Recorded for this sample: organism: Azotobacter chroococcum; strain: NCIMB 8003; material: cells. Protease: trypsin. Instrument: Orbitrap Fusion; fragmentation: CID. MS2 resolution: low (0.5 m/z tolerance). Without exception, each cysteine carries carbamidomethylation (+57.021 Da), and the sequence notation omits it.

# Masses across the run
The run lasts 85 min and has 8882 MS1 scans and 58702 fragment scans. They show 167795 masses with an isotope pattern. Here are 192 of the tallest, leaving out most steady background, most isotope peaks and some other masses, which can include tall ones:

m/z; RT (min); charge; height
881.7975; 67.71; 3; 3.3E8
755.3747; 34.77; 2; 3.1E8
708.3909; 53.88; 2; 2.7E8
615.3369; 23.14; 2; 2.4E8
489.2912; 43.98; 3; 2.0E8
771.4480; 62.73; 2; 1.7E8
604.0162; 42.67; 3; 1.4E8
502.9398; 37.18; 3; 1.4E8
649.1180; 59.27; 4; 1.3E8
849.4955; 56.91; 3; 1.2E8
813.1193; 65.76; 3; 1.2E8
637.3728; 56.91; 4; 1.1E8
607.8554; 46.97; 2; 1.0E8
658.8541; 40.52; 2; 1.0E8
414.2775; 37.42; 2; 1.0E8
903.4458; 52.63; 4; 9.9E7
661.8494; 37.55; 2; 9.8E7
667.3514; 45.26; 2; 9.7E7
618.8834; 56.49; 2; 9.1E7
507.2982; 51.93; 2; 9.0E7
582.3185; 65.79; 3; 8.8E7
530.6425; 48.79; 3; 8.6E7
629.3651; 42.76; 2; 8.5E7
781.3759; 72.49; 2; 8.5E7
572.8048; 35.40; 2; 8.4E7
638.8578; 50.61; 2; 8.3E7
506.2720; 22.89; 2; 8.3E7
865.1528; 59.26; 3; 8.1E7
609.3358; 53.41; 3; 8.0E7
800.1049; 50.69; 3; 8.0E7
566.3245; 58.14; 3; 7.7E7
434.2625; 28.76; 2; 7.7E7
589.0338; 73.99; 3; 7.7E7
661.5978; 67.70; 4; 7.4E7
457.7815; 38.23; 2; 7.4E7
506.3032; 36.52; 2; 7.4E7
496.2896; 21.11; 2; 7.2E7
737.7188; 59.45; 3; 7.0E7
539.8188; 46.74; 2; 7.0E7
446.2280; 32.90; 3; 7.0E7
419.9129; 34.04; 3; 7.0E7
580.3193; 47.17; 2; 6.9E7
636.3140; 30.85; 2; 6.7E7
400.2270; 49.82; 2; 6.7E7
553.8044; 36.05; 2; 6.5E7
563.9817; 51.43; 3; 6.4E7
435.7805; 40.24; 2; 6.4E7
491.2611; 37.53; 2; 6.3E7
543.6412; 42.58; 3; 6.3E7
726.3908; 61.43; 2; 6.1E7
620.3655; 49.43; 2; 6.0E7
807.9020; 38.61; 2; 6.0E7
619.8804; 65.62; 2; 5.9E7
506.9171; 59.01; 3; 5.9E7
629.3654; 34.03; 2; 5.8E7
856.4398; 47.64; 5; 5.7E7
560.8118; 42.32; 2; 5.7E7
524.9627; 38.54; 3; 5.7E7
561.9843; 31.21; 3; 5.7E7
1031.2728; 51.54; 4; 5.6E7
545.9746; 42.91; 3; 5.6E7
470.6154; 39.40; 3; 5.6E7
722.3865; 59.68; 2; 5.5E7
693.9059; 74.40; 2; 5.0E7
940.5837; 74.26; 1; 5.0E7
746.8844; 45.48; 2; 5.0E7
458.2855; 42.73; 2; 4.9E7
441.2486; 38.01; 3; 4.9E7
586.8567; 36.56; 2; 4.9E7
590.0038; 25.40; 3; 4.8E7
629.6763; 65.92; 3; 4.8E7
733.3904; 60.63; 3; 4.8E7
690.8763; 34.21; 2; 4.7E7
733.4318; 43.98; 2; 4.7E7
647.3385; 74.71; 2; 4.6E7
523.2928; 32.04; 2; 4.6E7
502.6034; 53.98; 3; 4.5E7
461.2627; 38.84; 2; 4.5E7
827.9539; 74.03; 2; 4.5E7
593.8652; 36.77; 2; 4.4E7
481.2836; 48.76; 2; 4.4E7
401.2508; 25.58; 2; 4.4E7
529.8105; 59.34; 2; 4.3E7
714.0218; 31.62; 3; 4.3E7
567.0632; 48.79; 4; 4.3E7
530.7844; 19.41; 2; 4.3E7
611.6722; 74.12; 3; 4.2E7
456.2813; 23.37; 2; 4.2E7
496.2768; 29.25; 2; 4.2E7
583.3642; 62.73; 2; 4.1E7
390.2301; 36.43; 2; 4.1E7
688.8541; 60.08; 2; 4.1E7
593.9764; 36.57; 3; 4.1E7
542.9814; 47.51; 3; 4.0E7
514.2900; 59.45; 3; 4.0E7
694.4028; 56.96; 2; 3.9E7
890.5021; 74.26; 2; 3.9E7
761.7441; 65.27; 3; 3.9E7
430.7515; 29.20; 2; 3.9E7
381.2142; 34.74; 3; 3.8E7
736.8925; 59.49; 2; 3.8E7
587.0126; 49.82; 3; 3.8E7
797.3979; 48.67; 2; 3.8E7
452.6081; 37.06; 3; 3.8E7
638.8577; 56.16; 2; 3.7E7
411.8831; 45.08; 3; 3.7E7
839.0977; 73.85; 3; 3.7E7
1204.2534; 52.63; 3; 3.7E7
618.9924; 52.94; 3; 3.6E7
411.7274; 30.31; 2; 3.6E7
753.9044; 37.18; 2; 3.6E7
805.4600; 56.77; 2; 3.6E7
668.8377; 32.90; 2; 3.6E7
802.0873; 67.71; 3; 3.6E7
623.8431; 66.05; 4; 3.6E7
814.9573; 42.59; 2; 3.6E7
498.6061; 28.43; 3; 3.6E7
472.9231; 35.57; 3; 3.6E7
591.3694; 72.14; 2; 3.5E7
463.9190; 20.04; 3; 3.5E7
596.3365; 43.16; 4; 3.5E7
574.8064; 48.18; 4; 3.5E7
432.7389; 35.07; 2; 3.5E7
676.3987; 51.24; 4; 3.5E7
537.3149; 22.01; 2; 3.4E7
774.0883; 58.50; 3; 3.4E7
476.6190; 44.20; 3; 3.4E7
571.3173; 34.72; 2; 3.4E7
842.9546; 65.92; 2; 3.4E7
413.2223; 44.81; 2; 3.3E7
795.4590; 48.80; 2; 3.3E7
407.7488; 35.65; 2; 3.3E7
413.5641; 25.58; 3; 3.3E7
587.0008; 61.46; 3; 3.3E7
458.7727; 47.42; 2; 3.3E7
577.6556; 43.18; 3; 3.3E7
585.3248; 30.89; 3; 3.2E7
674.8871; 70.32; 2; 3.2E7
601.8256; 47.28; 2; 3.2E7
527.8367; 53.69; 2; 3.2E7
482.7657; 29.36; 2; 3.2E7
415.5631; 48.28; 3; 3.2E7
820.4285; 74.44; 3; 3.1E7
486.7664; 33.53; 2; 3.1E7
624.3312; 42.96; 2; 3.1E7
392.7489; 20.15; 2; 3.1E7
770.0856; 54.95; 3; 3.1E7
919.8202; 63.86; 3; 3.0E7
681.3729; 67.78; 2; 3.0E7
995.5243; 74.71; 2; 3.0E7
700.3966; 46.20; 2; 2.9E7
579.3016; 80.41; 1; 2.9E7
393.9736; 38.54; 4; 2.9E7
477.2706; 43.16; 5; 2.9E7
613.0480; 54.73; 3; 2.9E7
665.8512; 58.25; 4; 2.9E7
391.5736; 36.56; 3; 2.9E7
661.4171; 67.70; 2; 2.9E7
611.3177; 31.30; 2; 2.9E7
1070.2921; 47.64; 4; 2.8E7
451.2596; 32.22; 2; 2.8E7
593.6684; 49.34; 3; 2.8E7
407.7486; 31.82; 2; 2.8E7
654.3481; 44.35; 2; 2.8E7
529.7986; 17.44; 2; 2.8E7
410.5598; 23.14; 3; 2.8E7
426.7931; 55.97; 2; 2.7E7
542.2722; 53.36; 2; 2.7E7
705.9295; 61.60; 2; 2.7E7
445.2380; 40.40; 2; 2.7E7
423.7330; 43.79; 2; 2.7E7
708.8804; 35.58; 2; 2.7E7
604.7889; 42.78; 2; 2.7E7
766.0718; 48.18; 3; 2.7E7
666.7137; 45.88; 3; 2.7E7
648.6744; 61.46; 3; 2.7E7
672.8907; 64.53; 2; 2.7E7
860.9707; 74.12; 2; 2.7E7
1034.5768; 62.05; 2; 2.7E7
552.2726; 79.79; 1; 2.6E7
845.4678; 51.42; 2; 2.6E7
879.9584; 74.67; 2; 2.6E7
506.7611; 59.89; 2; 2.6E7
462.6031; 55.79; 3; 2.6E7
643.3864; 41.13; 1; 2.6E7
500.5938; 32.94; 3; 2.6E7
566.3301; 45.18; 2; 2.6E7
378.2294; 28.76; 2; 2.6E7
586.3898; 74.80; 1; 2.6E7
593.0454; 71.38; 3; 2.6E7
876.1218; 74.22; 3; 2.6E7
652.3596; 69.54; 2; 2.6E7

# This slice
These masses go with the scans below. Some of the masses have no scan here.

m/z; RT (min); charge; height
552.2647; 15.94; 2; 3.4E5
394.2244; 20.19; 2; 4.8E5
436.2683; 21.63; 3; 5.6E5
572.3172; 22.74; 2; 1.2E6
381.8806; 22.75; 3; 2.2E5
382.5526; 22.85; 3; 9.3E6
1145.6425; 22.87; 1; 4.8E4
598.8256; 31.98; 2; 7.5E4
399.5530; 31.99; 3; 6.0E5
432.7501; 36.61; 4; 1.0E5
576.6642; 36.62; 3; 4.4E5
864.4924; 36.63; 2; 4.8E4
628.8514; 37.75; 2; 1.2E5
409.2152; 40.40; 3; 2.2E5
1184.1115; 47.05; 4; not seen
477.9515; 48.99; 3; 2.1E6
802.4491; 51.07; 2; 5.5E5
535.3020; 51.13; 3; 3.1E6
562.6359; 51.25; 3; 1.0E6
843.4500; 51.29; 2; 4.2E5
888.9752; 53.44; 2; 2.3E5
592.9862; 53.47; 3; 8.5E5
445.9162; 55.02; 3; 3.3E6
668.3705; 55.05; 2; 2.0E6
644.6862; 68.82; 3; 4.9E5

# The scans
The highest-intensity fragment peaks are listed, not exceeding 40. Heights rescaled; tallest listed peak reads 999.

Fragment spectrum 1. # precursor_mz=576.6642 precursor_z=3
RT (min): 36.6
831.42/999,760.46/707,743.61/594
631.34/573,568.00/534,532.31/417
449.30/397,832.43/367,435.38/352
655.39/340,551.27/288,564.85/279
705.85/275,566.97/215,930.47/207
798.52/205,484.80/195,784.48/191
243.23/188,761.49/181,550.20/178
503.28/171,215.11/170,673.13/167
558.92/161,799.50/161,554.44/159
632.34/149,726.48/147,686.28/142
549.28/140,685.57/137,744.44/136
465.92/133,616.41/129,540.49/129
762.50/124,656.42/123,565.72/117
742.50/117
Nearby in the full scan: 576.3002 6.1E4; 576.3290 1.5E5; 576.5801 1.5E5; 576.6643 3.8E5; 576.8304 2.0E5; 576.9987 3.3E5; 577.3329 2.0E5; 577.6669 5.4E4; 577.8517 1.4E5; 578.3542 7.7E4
Candidate: LEDKKAIVAEVNEAAK
Estimated probability: 99%
Not ruled out: nothing close
Peak labels:
831.42/999 y8,760.46/707 y7,743.61/594 y14^2
631.34/573 y6,568.00/534 unknown,532.31/417 y5
449.30/397 b8^2,832.43/367 y8+i,435.38/352 unknown
655.39/340 unknown,551.27/288 unknown,564.85/279 unknown
705.85/275 unknown,566.97/215 unknown,930.47/207 y9
798.52/205 b7,484.80/195 b9^2,784.48/191 unknown
243.23/188 b2,761.49/181 y7+i,550.20/178 unknown
503.28/171 unknown,215.11/170 a2,673.13/167 unknown
558.92/161 unknown,799.50/161 unknown,554.44/159 unknown
632.34/149 y6+i,726.48/147 unknown,686.28/142 y13^2
549.28/140 unknown,685.57/137 b6,744.44/136 unknown
465.92/133 y9^2,616.41/129 unknown,540.49/129 b10-18^2
762.50/124 unknown,656.42/123 unknown,565.72/117 unknown
742.50/117 y7-18

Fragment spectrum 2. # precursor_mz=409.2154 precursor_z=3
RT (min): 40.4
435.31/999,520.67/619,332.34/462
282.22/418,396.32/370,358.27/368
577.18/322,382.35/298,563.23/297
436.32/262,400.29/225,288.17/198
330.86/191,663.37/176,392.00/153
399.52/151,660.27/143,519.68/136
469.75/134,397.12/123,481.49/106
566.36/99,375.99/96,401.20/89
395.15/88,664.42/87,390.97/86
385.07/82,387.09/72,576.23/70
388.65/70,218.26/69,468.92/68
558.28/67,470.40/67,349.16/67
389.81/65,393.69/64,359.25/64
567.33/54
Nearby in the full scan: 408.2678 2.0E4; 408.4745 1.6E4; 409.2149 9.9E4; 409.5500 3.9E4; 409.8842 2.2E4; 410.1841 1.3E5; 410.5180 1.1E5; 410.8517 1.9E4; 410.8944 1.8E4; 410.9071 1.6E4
Candidate: YRQDPMFLR
Estimated probability: 80%
Not ruled out: anything else 20%
Peak labels:
435.31/999 y3,520.67/619 unknown,332.34/462 y5^2
282.22/418 b4^2,396.32/370 b6^2,358.27/368 unknown
577.18/322 unknown,382.35/298 unknown,563.23/297 b4
436.32/262 y3+i,400.29/225 unknown,288.17/198 y2
330.86/191 b5^2,663.37/176 y5,392.00/153 unknown
399.52/151 unknown,660.27/143 b5,519.68/136 unknown
469.75/134 b7^2,397.12/123 unknown,481.49/106 unknown
566.36/99 y4,375.99/96 unknown,401.20/89 unknown
395.15/88 unknown,664.42/87 y5+i,390.97/86 unknown
385.07/82 unknown,387.09/72 unknown,576.23/70 unknown
388.65/70 unknown,218.26/69 y3^2,468.92/68 unknown
558.28/67 unknown,470.40/67 unknown,349.16/67 unknown
389.81/65 unknown,393.69/64 unknown,359.25/64 unknown
567.33/54 unknown

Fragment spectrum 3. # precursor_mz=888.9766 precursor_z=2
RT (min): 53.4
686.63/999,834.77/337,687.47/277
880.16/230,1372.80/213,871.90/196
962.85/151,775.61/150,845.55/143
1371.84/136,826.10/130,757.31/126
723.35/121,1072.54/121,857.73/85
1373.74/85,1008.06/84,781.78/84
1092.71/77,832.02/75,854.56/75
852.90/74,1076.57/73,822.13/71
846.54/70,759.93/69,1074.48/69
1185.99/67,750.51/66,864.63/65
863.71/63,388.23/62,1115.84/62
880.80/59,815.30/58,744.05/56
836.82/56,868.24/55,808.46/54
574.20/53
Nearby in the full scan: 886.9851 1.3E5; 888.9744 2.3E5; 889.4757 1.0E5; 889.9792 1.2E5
Candidate: EYIPAIQKGIEEQMK
Estimated probability: 90%
Not ruled out: nothing close
Peak labels:
686.63/999 y12^2 or b12^2,834.77/337 unknown,687.47/277 b6
880.16/230 precursor-18^2,1372.80/213 unknown,871.90/196 unknown
962.85/151 unknown,775.61/150 unknown,845.55/143 unknown
1371.84/136 y12 or b12,826.10/130 unknown,757.31/126 unknown
723.35/121 unknown,1072.54/121 unknown,857.73/85 unknown
1373.74/85 unknown,1008.06/84 unknown,781.78/84 unknown
1092.71/77 unknown,832.02/75 unknown,854.56/75 unknown
852.90/74 unknown,1076.57/73 unknown,822.13/71 unknown
846.54/70 unknown,759.93/69 unknown,1074.48/69 unknown
1185.99/67 unknown,750.51/66 b13^2,864.63/65 unknown
863.71/63 unknown,388.23/62 unknown,1115.84/62 unknown
880.80/59 unknown,815.30/58 unknown,744.05/56 unknown
836.82/56 unknown,868.24/55 unknown,808.46/54 unknown
574.20/53 unknown

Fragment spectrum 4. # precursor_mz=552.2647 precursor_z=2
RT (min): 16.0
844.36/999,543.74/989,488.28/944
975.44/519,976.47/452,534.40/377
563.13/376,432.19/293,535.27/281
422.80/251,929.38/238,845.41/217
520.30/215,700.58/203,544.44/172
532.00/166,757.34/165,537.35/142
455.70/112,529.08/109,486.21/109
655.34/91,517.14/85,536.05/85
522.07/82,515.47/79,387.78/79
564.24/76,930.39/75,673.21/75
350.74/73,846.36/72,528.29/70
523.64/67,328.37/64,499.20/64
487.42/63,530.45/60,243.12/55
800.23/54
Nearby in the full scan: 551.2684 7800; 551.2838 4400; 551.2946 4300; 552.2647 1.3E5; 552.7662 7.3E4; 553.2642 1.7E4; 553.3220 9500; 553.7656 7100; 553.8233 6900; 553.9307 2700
Candidate: KMSGHMGAER
Estimated probability: 99%
Not ruled out: nothing close
Peak labels:
844.36/999 y8,543.74/989 unknown,488.28/944 y9^2
975.44/519 y9,976.47/452 unknown,534.40/377 unknown
563.13/376 y5,432.19/293 y4,535.27/281 unknown
422.80/251 y8^2,929.38/238 b9,845.41/217 y8+i
520.30/215 unknown,700.58/203 unknown,544.44/172 unknown
532.00/166 unknown,757.34/165 y7,537.35/142 unknown
455.70/112 unknown,529.08/109 unknown,486.21/109 unknown
655.34/91 b6-17,517.14/85 unknown,536.05/85 unknown
522.07/82 unknown,515.47/79 unknown,387.78/79 unknown
564.24/76 y5+i,930.39/75 b9+i,673.21/75 unknown
350.74/73 y6^2,846.36/72 unknown,528.29/70 unknown
523.64/67 unknown,328.37/64 unknown,499.20/64 unknown
487.42/63 unknown,530.45/60 unknown,243.12/55 b2-17
800.23/54 b8

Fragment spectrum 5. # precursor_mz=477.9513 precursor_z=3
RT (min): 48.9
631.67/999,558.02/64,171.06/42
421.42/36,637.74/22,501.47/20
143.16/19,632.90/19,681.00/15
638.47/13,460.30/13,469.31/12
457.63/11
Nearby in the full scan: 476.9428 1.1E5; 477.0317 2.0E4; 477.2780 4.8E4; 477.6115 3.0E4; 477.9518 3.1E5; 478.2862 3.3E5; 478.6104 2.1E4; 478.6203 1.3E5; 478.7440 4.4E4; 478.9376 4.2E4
Candidate: AVYLALGINLAGEK
Estimated probability: 60%
Not ruled out: anything else 40%
Peak labels:
631.67/999 unknown,558.02/64 unknown,171.06/42 unknown
421.42/36 unknown,637.74/22 unknown,501.47/20 b5-17
143.16/19 unknown,632.90/19 unknown,681.00/15 unknown
638.47/13 unknown,460.30/13 unknown,469.31/12 unknown
457.63/11 unknown

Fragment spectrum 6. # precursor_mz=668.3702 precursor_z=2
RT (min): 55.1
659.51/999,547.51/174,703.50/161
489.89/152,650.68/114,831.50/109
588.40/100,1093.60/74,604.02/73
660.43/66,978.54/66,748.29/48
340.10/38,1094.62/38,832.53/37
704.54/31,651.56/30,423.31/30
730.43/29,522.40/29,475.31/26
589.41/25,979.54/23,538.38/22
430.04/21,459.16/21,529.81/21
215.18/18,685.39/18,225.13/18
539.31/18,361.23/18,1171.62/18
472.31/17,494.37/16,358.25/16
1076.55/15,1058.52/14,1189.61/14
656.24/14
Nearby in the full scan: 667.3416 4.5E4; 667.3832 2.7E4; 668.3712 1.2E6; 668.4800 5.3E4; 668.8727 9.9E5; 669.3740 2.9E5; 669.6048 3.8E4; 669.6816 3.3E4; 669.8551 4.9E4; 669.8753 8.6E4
Candidate: EIDFKDLNTLK
Estimated probability: 99%
Not ruled out: nothing close
Peak labels:
659.51/999 precursor-18^2,547.51/174 y9^2,703.50/161 y6
489.89/152 y8^2,650.68/114 unknown,831.50/109 y7
588.40/100 y5,1093.60/74 y9,604.02/73 y10^2
660.43/66 unknown,978.54/66 y8,748.29/48 b6
340.10/38 b3-18,1094.62/38 y9+i,832.53/37 y7+i
704.54/31 y6+i,651.56/30 unknown,423.31/30 unknown
730.43/29 b6-18,522.40/29 unknown,475.31/26 y4
589.41/25 y5+i,979.54/23 y8+i,538.38/22 y9-18^2
430.04/21 unknown,459.16/21 unknown,529.81/21 unknown
215.18/18 a2,685.39/18 y6-18,225.13/18 b2-18
539.31/18 unknown,361.23/18 y3,1171.62/18 b10-18
472.31/17 unknown,494.37/16 unknown,358.25/16 unknown
1076.55/15 unknown,1058.52/14 b9-18,1189.61/14 unknown
656.24/14 unknown

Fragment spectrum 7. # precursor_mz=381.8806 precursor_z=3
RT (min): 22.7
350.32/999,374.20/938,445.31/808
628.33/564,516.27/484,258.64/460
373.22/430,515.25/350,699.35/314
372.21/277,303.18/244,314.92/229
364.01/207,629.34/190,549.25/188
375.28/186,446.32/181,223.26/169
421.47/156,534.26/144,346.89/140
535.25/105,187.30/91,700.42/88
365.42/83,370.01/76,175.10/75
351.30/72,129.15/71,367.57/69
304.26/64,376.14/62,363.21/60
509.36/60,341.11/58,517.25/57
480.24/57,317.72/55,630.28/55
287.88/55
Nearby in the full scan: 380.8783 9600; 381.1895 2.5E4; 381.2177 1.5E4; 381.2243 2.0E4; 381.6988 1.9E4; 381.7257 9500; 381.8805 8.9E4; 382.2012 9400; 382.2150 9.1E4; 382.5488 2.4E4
Candidate: KADEALAAAQR
Estimated probability: 99%
Not ruled out: nothing close
Peak labels:
350.32/999 b7^2,374.20/938 y3,445.31/808 y4
628.33/564 b6,516.27/484 y5,258.64/460 unknown
373.22/430 unknown,515.25/350 b5,699.35/314 b7
372.21/277 unknown,303.18/244 y2,314.92/229 b6^2
364.01/207 unknown,629.34/190 unknown,549.25/188 unknown
375.28/186 y3+i,446.32/181 y4+i,223.26/169 y4^2
421.47/156 b9^2,534.26/144 unknown,346.89/140 unknown
535.25/105 unknown,187.30/91 unknown,700.42/88 unknown
365.42/83 unknown,370.01/76 unknown,175.10/75 y1
351.30/72 unknown,129.15/71 unknown,367.57/69 unknown
304.26/64 unknown,376.14/62 unknown,363.21/60 unknown
509.36/60 unknown,341.11/58 unknown,517.25/57 y5+i
480.24/57 unknown,317.72/55 unknown,630.28/55 unknown
287.88/55 unknown

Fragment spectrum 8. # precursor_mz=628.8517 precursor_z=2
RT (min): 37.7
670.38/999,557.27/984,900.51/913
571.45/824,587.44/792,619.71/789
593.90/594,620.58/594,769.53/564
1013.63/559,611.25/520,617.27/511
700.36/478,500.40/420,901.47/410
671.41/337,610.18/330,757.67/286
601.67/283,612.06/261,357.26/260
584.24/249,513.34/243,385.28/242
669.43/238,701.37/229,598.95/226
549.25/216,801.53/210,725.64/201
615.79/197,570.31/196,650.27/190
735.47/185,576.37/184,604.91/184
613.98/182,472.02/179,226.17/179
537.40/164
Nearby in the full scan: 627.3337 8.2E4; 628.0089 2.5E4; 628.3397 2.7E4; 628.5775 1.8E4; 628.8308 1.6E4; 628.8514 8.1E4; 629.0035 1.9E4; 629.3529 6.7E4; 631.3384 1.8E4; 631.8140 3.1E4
Candidate: DKIMVIGGGPNR
Estimated probability: 99%
Not ruled out: nothing close
Peak labels:
670.38/999 y7,557.27/984 y6,900.51/913 y9
571.45/824 y11^2,587.44/792 b5,619.71/789 precursor-18^2
593.90/594 unknown,620.58/594 unknown,769.53/564 y8
1013.63/559 y10,611.25/520 unknown,617.27/511 unknown
700.36/478 b6,500.40/420 y5,901.47/410 y9+i
671.41/337 y7+i,610.18/330 unknown,757.67/286 b7
601.67/283 unknown,612.06/261 unknown,357.26/260 b3
584.24/249 unknown,513.34/243 unknown,385.28/242 y8^2
669.43/238 unknown,701.37/229 b6+i,598.95/226 unknown
549.25/216 unknown,801.53/210 unknown,725.64/201 unknown
615.79/197 unknown,570.31/196 b5-17,650.27/190 unknown
735.47/185 unknown,576.37/184 unknown,604.91/184 unknown
613.98/182 unknown,472.02/179 unknown,226.17/179 b2-18
537.40/164 unknown

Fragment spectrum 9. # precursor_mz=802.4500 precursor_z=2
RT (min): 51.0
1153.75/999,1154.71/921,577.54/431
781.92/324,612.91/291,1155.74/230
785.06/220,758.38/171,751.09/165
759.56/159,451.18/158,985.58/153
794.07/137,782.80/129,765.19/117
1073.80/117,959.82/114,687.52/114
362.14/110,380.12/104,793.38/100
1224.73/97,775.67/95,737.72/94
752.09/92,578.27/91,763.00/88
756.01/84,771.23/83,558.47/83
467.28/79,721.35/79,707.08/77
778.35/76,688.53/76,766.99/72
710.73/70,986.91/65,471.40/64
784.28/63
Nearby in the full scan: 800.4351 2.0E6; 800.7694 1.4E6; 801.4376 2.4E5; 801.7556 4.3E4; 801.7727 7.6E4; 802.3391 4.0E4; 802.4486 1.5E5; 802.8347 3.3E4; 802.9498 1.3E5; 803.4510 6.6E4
Candidate: YSEAPANIAEAIVKK
Estimated probability: 99%
Not ruled out: nothing close
Peak labels:
1153.75/999 y11,1154.71/921 y11+i,577.54/431 y11^2
781.92/324 unknown,612.91/291 y12^2,1155.74/230 unknown
785.06/220 unknown,758.38/171 y7,751.09/165 unknown
759.56/159 unknown,451.18/158 b4,985.58/153 y9
794.07/137 unknown,782.80/129 unknown,765.19/117 unknown
1073.80/117 unknown,959.82/114 unknown,687.52/114 y6
362.14/110 b3-18,380.12/104 b3,793.38/100 precursor-18^2
1224.73/97 y12,775.67/95 unknown,737.72/94 unknown
752.09/92 unknown,578.27/91 unknown,763.00/88 unknown
756.01/84 unknown,771.23/83 unknown,558.47/83 y5
467.28/79 unknown,721.35/79 unknown,707.08/77 unknown
778.35/76 unknown,688.53/76 unknown,766.99/72 unknown
710.73/70 unknown,986.91/65 unknown,471.40/64 unknown
784.28/63 unknown

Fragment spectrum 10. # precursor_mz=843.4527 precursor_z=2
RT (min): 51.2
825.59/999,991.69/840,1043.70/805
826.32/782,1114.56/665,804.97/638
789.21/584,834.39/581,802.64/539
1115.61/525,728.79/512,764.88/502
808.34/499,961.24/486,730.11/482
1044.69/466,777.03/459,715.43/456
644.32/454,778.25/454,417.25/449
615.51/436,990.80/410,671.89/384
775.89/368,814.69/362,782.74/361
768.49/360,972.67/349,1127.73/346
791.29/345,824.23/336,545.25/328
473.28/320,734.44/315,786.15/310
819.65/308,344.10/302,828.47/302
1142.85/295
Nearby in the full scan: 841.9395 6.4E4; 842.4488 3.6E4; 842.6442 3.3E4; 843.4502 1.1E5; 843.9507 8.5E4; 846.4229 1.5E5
Candidate: DLDEVAAQEAVKAAQK
Estimated probability: 99%
Not ruled out: nothing close
Peak labels:
825.59/999 unknown,991.69/840 unknown,1043.70/805 y10
826.32/782 unknown,1114.56/665 y11,804.97/638 unknown
789.21/584 unknown,834.39/581 precursor-18^2,802.64/539 unknown
1115.61/525 y11+i,728.79/512 unknown,764.88/502 unknown
808.34/499 unknown,961.24/486 unknown,730.11/482 unknown
1044.69/466 y10+i,777.03/459 unknown,715.43/456 y7
644.32/454 y6,778.25/454 unknown,417.25/449 y4
615.51/436 unknown,990.80/410 unknown,671.89/384 y13^2
775.89/368 unknown,814.69/362 unknown,782.74/361 unknown
768.49/360 unknown,972.67/349 y9,1127.73/346 unknown
791.29/345 unknown,824.23/336 unknown,545.25/328 y5
473.28/320 b4,734.44/315 unknown,786.15/310 y15^2
819.65/308 unknown,344.10/302 b3,828.47/302 unknown
1142.85/295 unknown

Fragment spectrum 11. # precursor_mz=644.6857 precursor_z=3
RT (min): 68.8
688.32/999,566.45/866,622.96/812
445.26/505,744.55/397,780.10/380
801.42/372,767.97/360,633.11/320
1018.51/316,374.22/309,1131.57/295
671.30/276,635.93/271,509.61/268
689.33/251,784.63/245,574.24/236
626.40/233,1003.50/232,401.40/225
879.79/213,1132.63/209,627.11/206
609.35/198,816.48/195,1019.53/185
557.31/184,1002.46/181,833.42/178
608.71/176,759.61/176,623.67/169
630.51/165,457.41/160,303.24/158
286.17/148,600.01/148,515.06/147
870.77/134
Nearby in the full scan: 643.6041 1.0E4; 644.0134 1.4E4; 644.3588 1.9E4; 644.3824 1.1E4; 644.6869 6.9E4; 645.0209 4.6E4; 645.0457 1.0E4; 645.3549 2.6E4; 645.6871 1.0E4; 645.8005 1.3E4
Candidate: AASGLKDFDLLLNEAAQR
Estimated probability: 90%
Not ruled out: nothing close
Peak labels:
688.32/999 y6,566.45/866 b11^2,622.96/812 b12^2
445.26/505 y4,744.55/397 b14^2,780.10/380 b15^2
801.42/372 y7,767.97/360 unknown,633.11/320 unknown
1018.51/316 b10,374.22/309 y3,1131.57/295 b11
671.30/276 unknown,635.93/271 unknown,509.61/268 b10^2
689.33/251 y6+i,784.63/245 unknown,574.24/236 y5
626.40/233 b7-17,1003.50/232 unknown,401.40/225 y7^2
879.79/213 b17^2,1132.63/209 b11+i,627.11/206 unknown
609.35/198 unknown,816.48/195 unknown,1019.53/185 b10+i
557.31/184 b11-18^2 or y5-17,1002.46/181 unknown,833.42/178 unknown
608.71/176 unknown,759.61/176 unknown,623.67/169 unknown
630.51/165 unknown,457.41/160 unknown,303.24/158 y2
286.17/148 y2-17,600.01/148 unknown,515.06/147 unknown
870.77/134 unknown

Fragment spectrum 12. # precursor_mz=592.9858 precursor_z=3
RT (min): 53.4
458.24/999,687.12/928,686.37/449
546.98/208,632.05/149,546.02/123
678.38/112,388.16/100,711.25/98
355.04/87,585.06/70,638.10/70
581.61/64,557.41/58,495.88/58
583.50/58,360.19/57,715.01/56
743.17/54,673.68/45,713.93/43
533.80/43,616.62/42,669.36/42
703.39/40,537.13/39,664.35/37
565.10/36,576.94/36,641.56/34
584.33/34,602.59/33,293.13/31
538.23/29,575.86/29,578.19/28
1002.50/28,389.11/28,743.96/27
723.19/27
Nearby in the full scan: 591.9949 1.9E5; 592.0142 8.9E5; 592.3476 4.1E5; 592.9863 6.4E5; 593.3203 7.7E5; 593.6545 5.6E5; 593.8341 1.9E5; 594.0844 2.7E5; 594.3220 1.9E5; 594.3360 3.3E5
Candidate: EYIPAIQKGIEEQMK
Estimated probability: 99%
Not ruled out: nothing close
Peak labels:
458.24/999 y12^3,687.12/928 unknown,686.37/449 y12^2 or b12^2
546.98/208 unknown,632.05/149 unknown,546.02/123 y9^2
678.38/112 unknown,388.16/100 b3-18 or y3-18,711.25/98 unknown
355.04/87 unknown,585.06/70 unknown,638.10/70 y11^2
581.61/64 unknown,557.41/58 b10^2,495.88/58 unknown
583.50/58 unknown,360.19/57 unknown,715.01/56 unknown
743.17/54 y13^2,673.68/45 unknown,713.93/43 unknown
533.80/43 unknown,616.62/42 unknown,669.36/42 b6-18
703.39/40 unknown,537.13/39 unknown,664.35/37 y5
565.10/36 unknown,576.94/36 unknown,641.56/34 unknown
584.33/34 unknown,602.59/33 y10^2,293.13/31 b2
538.23/29 unknown,575.86/29 unknown,578.19/28 unknown
1002.50/28 unknown,389.11/28 unknown,743.96/27 unknown
723.19/27 unknown

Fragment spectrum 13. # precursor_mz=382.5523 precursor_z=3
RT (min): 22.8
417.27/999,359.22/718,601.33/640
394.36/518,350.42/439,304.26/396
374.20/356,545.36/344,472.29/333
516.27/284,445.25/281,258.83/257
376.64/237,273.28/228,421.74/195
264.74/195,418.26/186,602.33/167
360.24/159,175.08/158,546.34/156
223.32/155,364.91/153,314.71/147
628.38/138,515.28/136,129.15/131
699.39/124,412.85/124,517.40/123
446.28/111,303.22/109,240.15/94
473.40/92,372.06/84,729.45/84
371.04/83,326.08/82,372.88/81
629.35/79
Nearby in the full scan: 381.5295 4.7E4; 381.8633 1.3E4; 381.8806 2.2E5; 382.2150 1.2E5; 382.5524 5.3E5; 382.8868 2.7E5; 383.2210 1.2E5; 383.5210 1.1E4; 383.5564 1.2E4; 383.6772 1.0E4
Candidate: KADEALAAAQR via the M+2 peak
Estimated probability: 90%
Not ruled out: SRDLEKLER 5%
Peak labels, assuming the first:
417.27/999 unknown,359.22/718 unknown,601.33/640 unknown
394.36/518 unknown,350.42/439 b7^2,304.26/396 unknown
374.20/356 y3,545.36/344 unknown,472.29/333 unknown
516.27/284 y5,445.25/281 y4,258.83/257 y5^2
376.64/237 unknown,273.28/228 unknown,421.74/195 unknown
264.74/195 unknown,418.26/186 unknown,602.33/167 unknown
360.24/159 unknown,175.08/158 y1,546.34/156 unknown
223.32/155 unknown,364.91/153 unknown,314.71/147 b6^2
628.38/138 b6,515.28/136 b5,129.15/131 unknown
699.39/124 b7,412.85/124 unknown,517.40/123 y5+i
446.28/111 y4+i,303.22/109 y2,240.15/94 unknown
473.40/92 unknown,372.06/84 unknown,729.45/84 unknown
371.04/83 unknown,326.08/82 unknown,372.88/81 unknown
629.35/79 unknown

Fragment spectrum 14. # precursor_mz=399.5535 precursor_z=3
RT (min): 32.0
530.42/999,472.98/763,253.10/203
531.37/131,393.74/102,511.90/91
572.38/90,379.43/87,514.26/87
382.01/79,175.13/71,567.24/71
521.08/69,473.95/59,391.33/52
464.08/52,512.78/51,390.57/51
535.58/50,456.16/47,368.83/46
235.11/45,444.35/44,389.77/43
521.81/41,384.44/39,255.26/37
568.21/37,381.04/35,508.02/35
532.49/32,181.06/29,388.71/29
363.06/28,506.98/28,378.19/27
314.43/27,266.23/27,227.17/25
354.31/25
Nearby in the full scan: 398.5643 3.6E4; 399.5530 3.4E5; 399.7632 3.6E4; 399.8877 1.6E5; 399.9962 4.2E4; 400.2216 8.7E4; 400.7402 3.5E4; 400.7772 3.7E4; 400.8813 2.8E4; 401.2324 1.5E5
Candidate: HDWQVSLRR
Estimated probability: 99%
Not ruled out: nothing close
Peak labels:
530.42/999 y8^2,472.98/763 y7^2,253.10/203 b2
531.37/131 unknown,393.74/102 precursor-18^3,511.90/91 b8^2
572.38/90 unknown,379.43/87 unknown,514.26/87 y4-17
382.01/79 unknown,175.13/71 y1,567.24/71 b4
521.08/69 unknown,473.95/59 unknown,391.33/52 unknown
464.08/52 unknown,512.78/51 unknown,390.57/51 unknown
535.58/50 unknown,456.16/47 unknown,368.83/46 unknown
235.11/45 b2-18,444.35/44 y3,389.77/43 unknown
521.81/41 unknown,384.44/39 unknown,255.26/37 unknown
568.21/37 unknown,381.04/35 unknown,508.02/35 unknown
532.49/32 unknown,181.06/29 unknown,388.71/29 unknown
363.06/28 unknown,506.98/28 unknown,378.19/27 unknown
314.43/27 unknown,266.23/27 y4^2,227.17/25 unknown
354.31/25 unknown

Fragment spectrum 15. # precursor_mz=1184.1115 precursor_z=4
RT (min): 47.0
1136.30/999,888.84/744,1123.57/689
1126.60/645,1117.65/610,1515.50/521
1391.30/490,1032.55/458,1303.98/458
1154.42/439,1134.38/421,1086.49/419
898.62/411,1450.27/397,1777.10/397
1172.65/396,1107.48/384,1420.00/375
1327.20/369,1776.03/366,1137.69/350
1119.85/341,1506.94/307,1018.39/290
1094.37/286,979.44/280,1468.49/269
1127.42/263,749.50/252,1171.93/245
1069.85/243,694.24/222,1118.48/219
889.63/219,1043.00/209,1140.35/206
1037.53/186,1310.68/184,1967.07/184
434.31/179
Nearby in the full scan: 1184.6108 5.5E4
Candidate: not identified

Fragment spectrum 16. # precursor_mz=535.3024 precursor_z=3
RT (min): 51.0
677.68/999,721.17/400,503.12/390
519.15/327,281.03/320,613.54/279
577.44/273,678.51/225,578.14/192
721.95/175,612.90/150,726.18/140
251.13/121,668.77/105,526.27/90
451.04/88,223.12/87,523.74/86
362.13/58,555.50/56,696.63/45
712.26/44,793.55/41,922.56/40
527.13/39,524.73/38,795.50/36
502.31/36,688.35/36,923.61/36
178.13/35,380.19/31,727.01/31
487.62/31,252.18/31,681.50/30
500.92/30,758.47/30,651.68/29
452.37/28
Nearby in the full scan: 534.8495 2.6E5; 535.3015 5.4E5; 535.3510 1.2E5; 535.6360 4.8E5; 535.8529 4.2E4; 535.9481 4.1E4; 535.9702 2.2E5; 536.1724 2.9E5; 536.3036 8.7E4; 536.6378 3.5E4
The same neutral mass as scan 9, in a different charge state and at about the same time. The peaks in common include scan 9's b3, b4, y7, y11^2 and y12^2.
Candidate: YSEAPANIAEAIVKK
Estimated probability: 90%
Not ruled out: nothing close
Peak labels:
677.68/999 y13^2,721.17/400 y14^2,503.12/390 unknown
519.15/327 unknown,281.03/320 unknown,613.54/279 unknown
577.44/273 y11^2,678.51/225 unknown,578.14/192 unknown
721.95/175 unknown,612.90/150 y12^2,726.18/140 unknown
251.13/121 b2,668.77/105 y13-18^2 or y13-17^2,526.27/90 unknown
451.04/88 b4,223.12/87 a2,523.74/86 b10^2
362.13/58 b3-18,555.50/56 unknown,696.63/45 unknown
712.26/44 unknown,793.55/41 unknown,922.56/40 unknown
527.13/39 unknown,524.73/38 unknown,795.50/36 unknown
502.31/36 unknown,688.35/36 unknown,923.61/36 unknown
178.13/35 unknown,380.19/31 b3,727.01/31 unknown
487.62/31 unknown,252.18/31 unknown,681.50/30 unknown
500.92/30 unknown,758.47/30 y7,651.68/29 unknown
452.37/28 unknown

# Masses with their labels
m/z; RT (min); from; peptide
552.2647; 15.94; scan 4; KMSGHMGAER
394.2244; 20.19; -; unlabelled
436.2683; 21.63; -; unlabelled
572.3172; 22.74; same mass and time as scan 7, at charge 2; KADEALAAAQR
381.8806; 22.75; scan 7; KADEALAAAQR
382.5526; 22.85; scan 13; KADEALAAAQR via the M+2 peak
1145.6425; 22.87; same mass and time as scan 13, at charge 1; KADEALAAAQR via the M+2 peak
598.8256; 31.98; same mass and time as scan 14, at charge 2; HDWQVSLRR
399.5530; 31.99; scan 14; HDWQVSLRR
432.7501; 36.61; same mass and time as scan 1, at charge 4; LEDKKAIVAEVNEAAK
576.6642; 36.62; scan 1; LEDKKAIVAEVNEAAK
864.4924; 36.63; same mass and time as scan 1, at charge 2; LEDKKAIVAEVNEAAK
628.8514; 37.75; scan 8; DKIMVIGGGPNR
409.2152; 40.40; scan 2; YRQDPMFLR (uncertain)
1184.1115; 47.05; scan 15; unlabelled
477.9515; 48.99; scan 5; AVYLALGINLAGEK (uncertain)
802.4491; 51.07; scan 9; YSEAPANIAEAIVKK
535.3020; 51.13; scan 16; YSEAPANIAEAIVKK
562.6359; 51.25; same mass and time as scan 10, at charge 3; DLDEVAAQEAVKAAQK
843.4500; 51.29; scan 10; DLDEVAAQEAVKAAQK
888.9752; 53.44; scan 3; EYIPAIQKGIEEQMK
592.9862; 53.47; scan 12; EYIPAIQKGIEEQMK
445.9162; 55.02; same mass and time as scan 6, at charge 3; EIDFKDLNTLK
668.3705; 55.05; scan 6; EIDFKDLNTLK
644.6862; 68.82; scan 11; AASGLKDFDLLLNEAAQR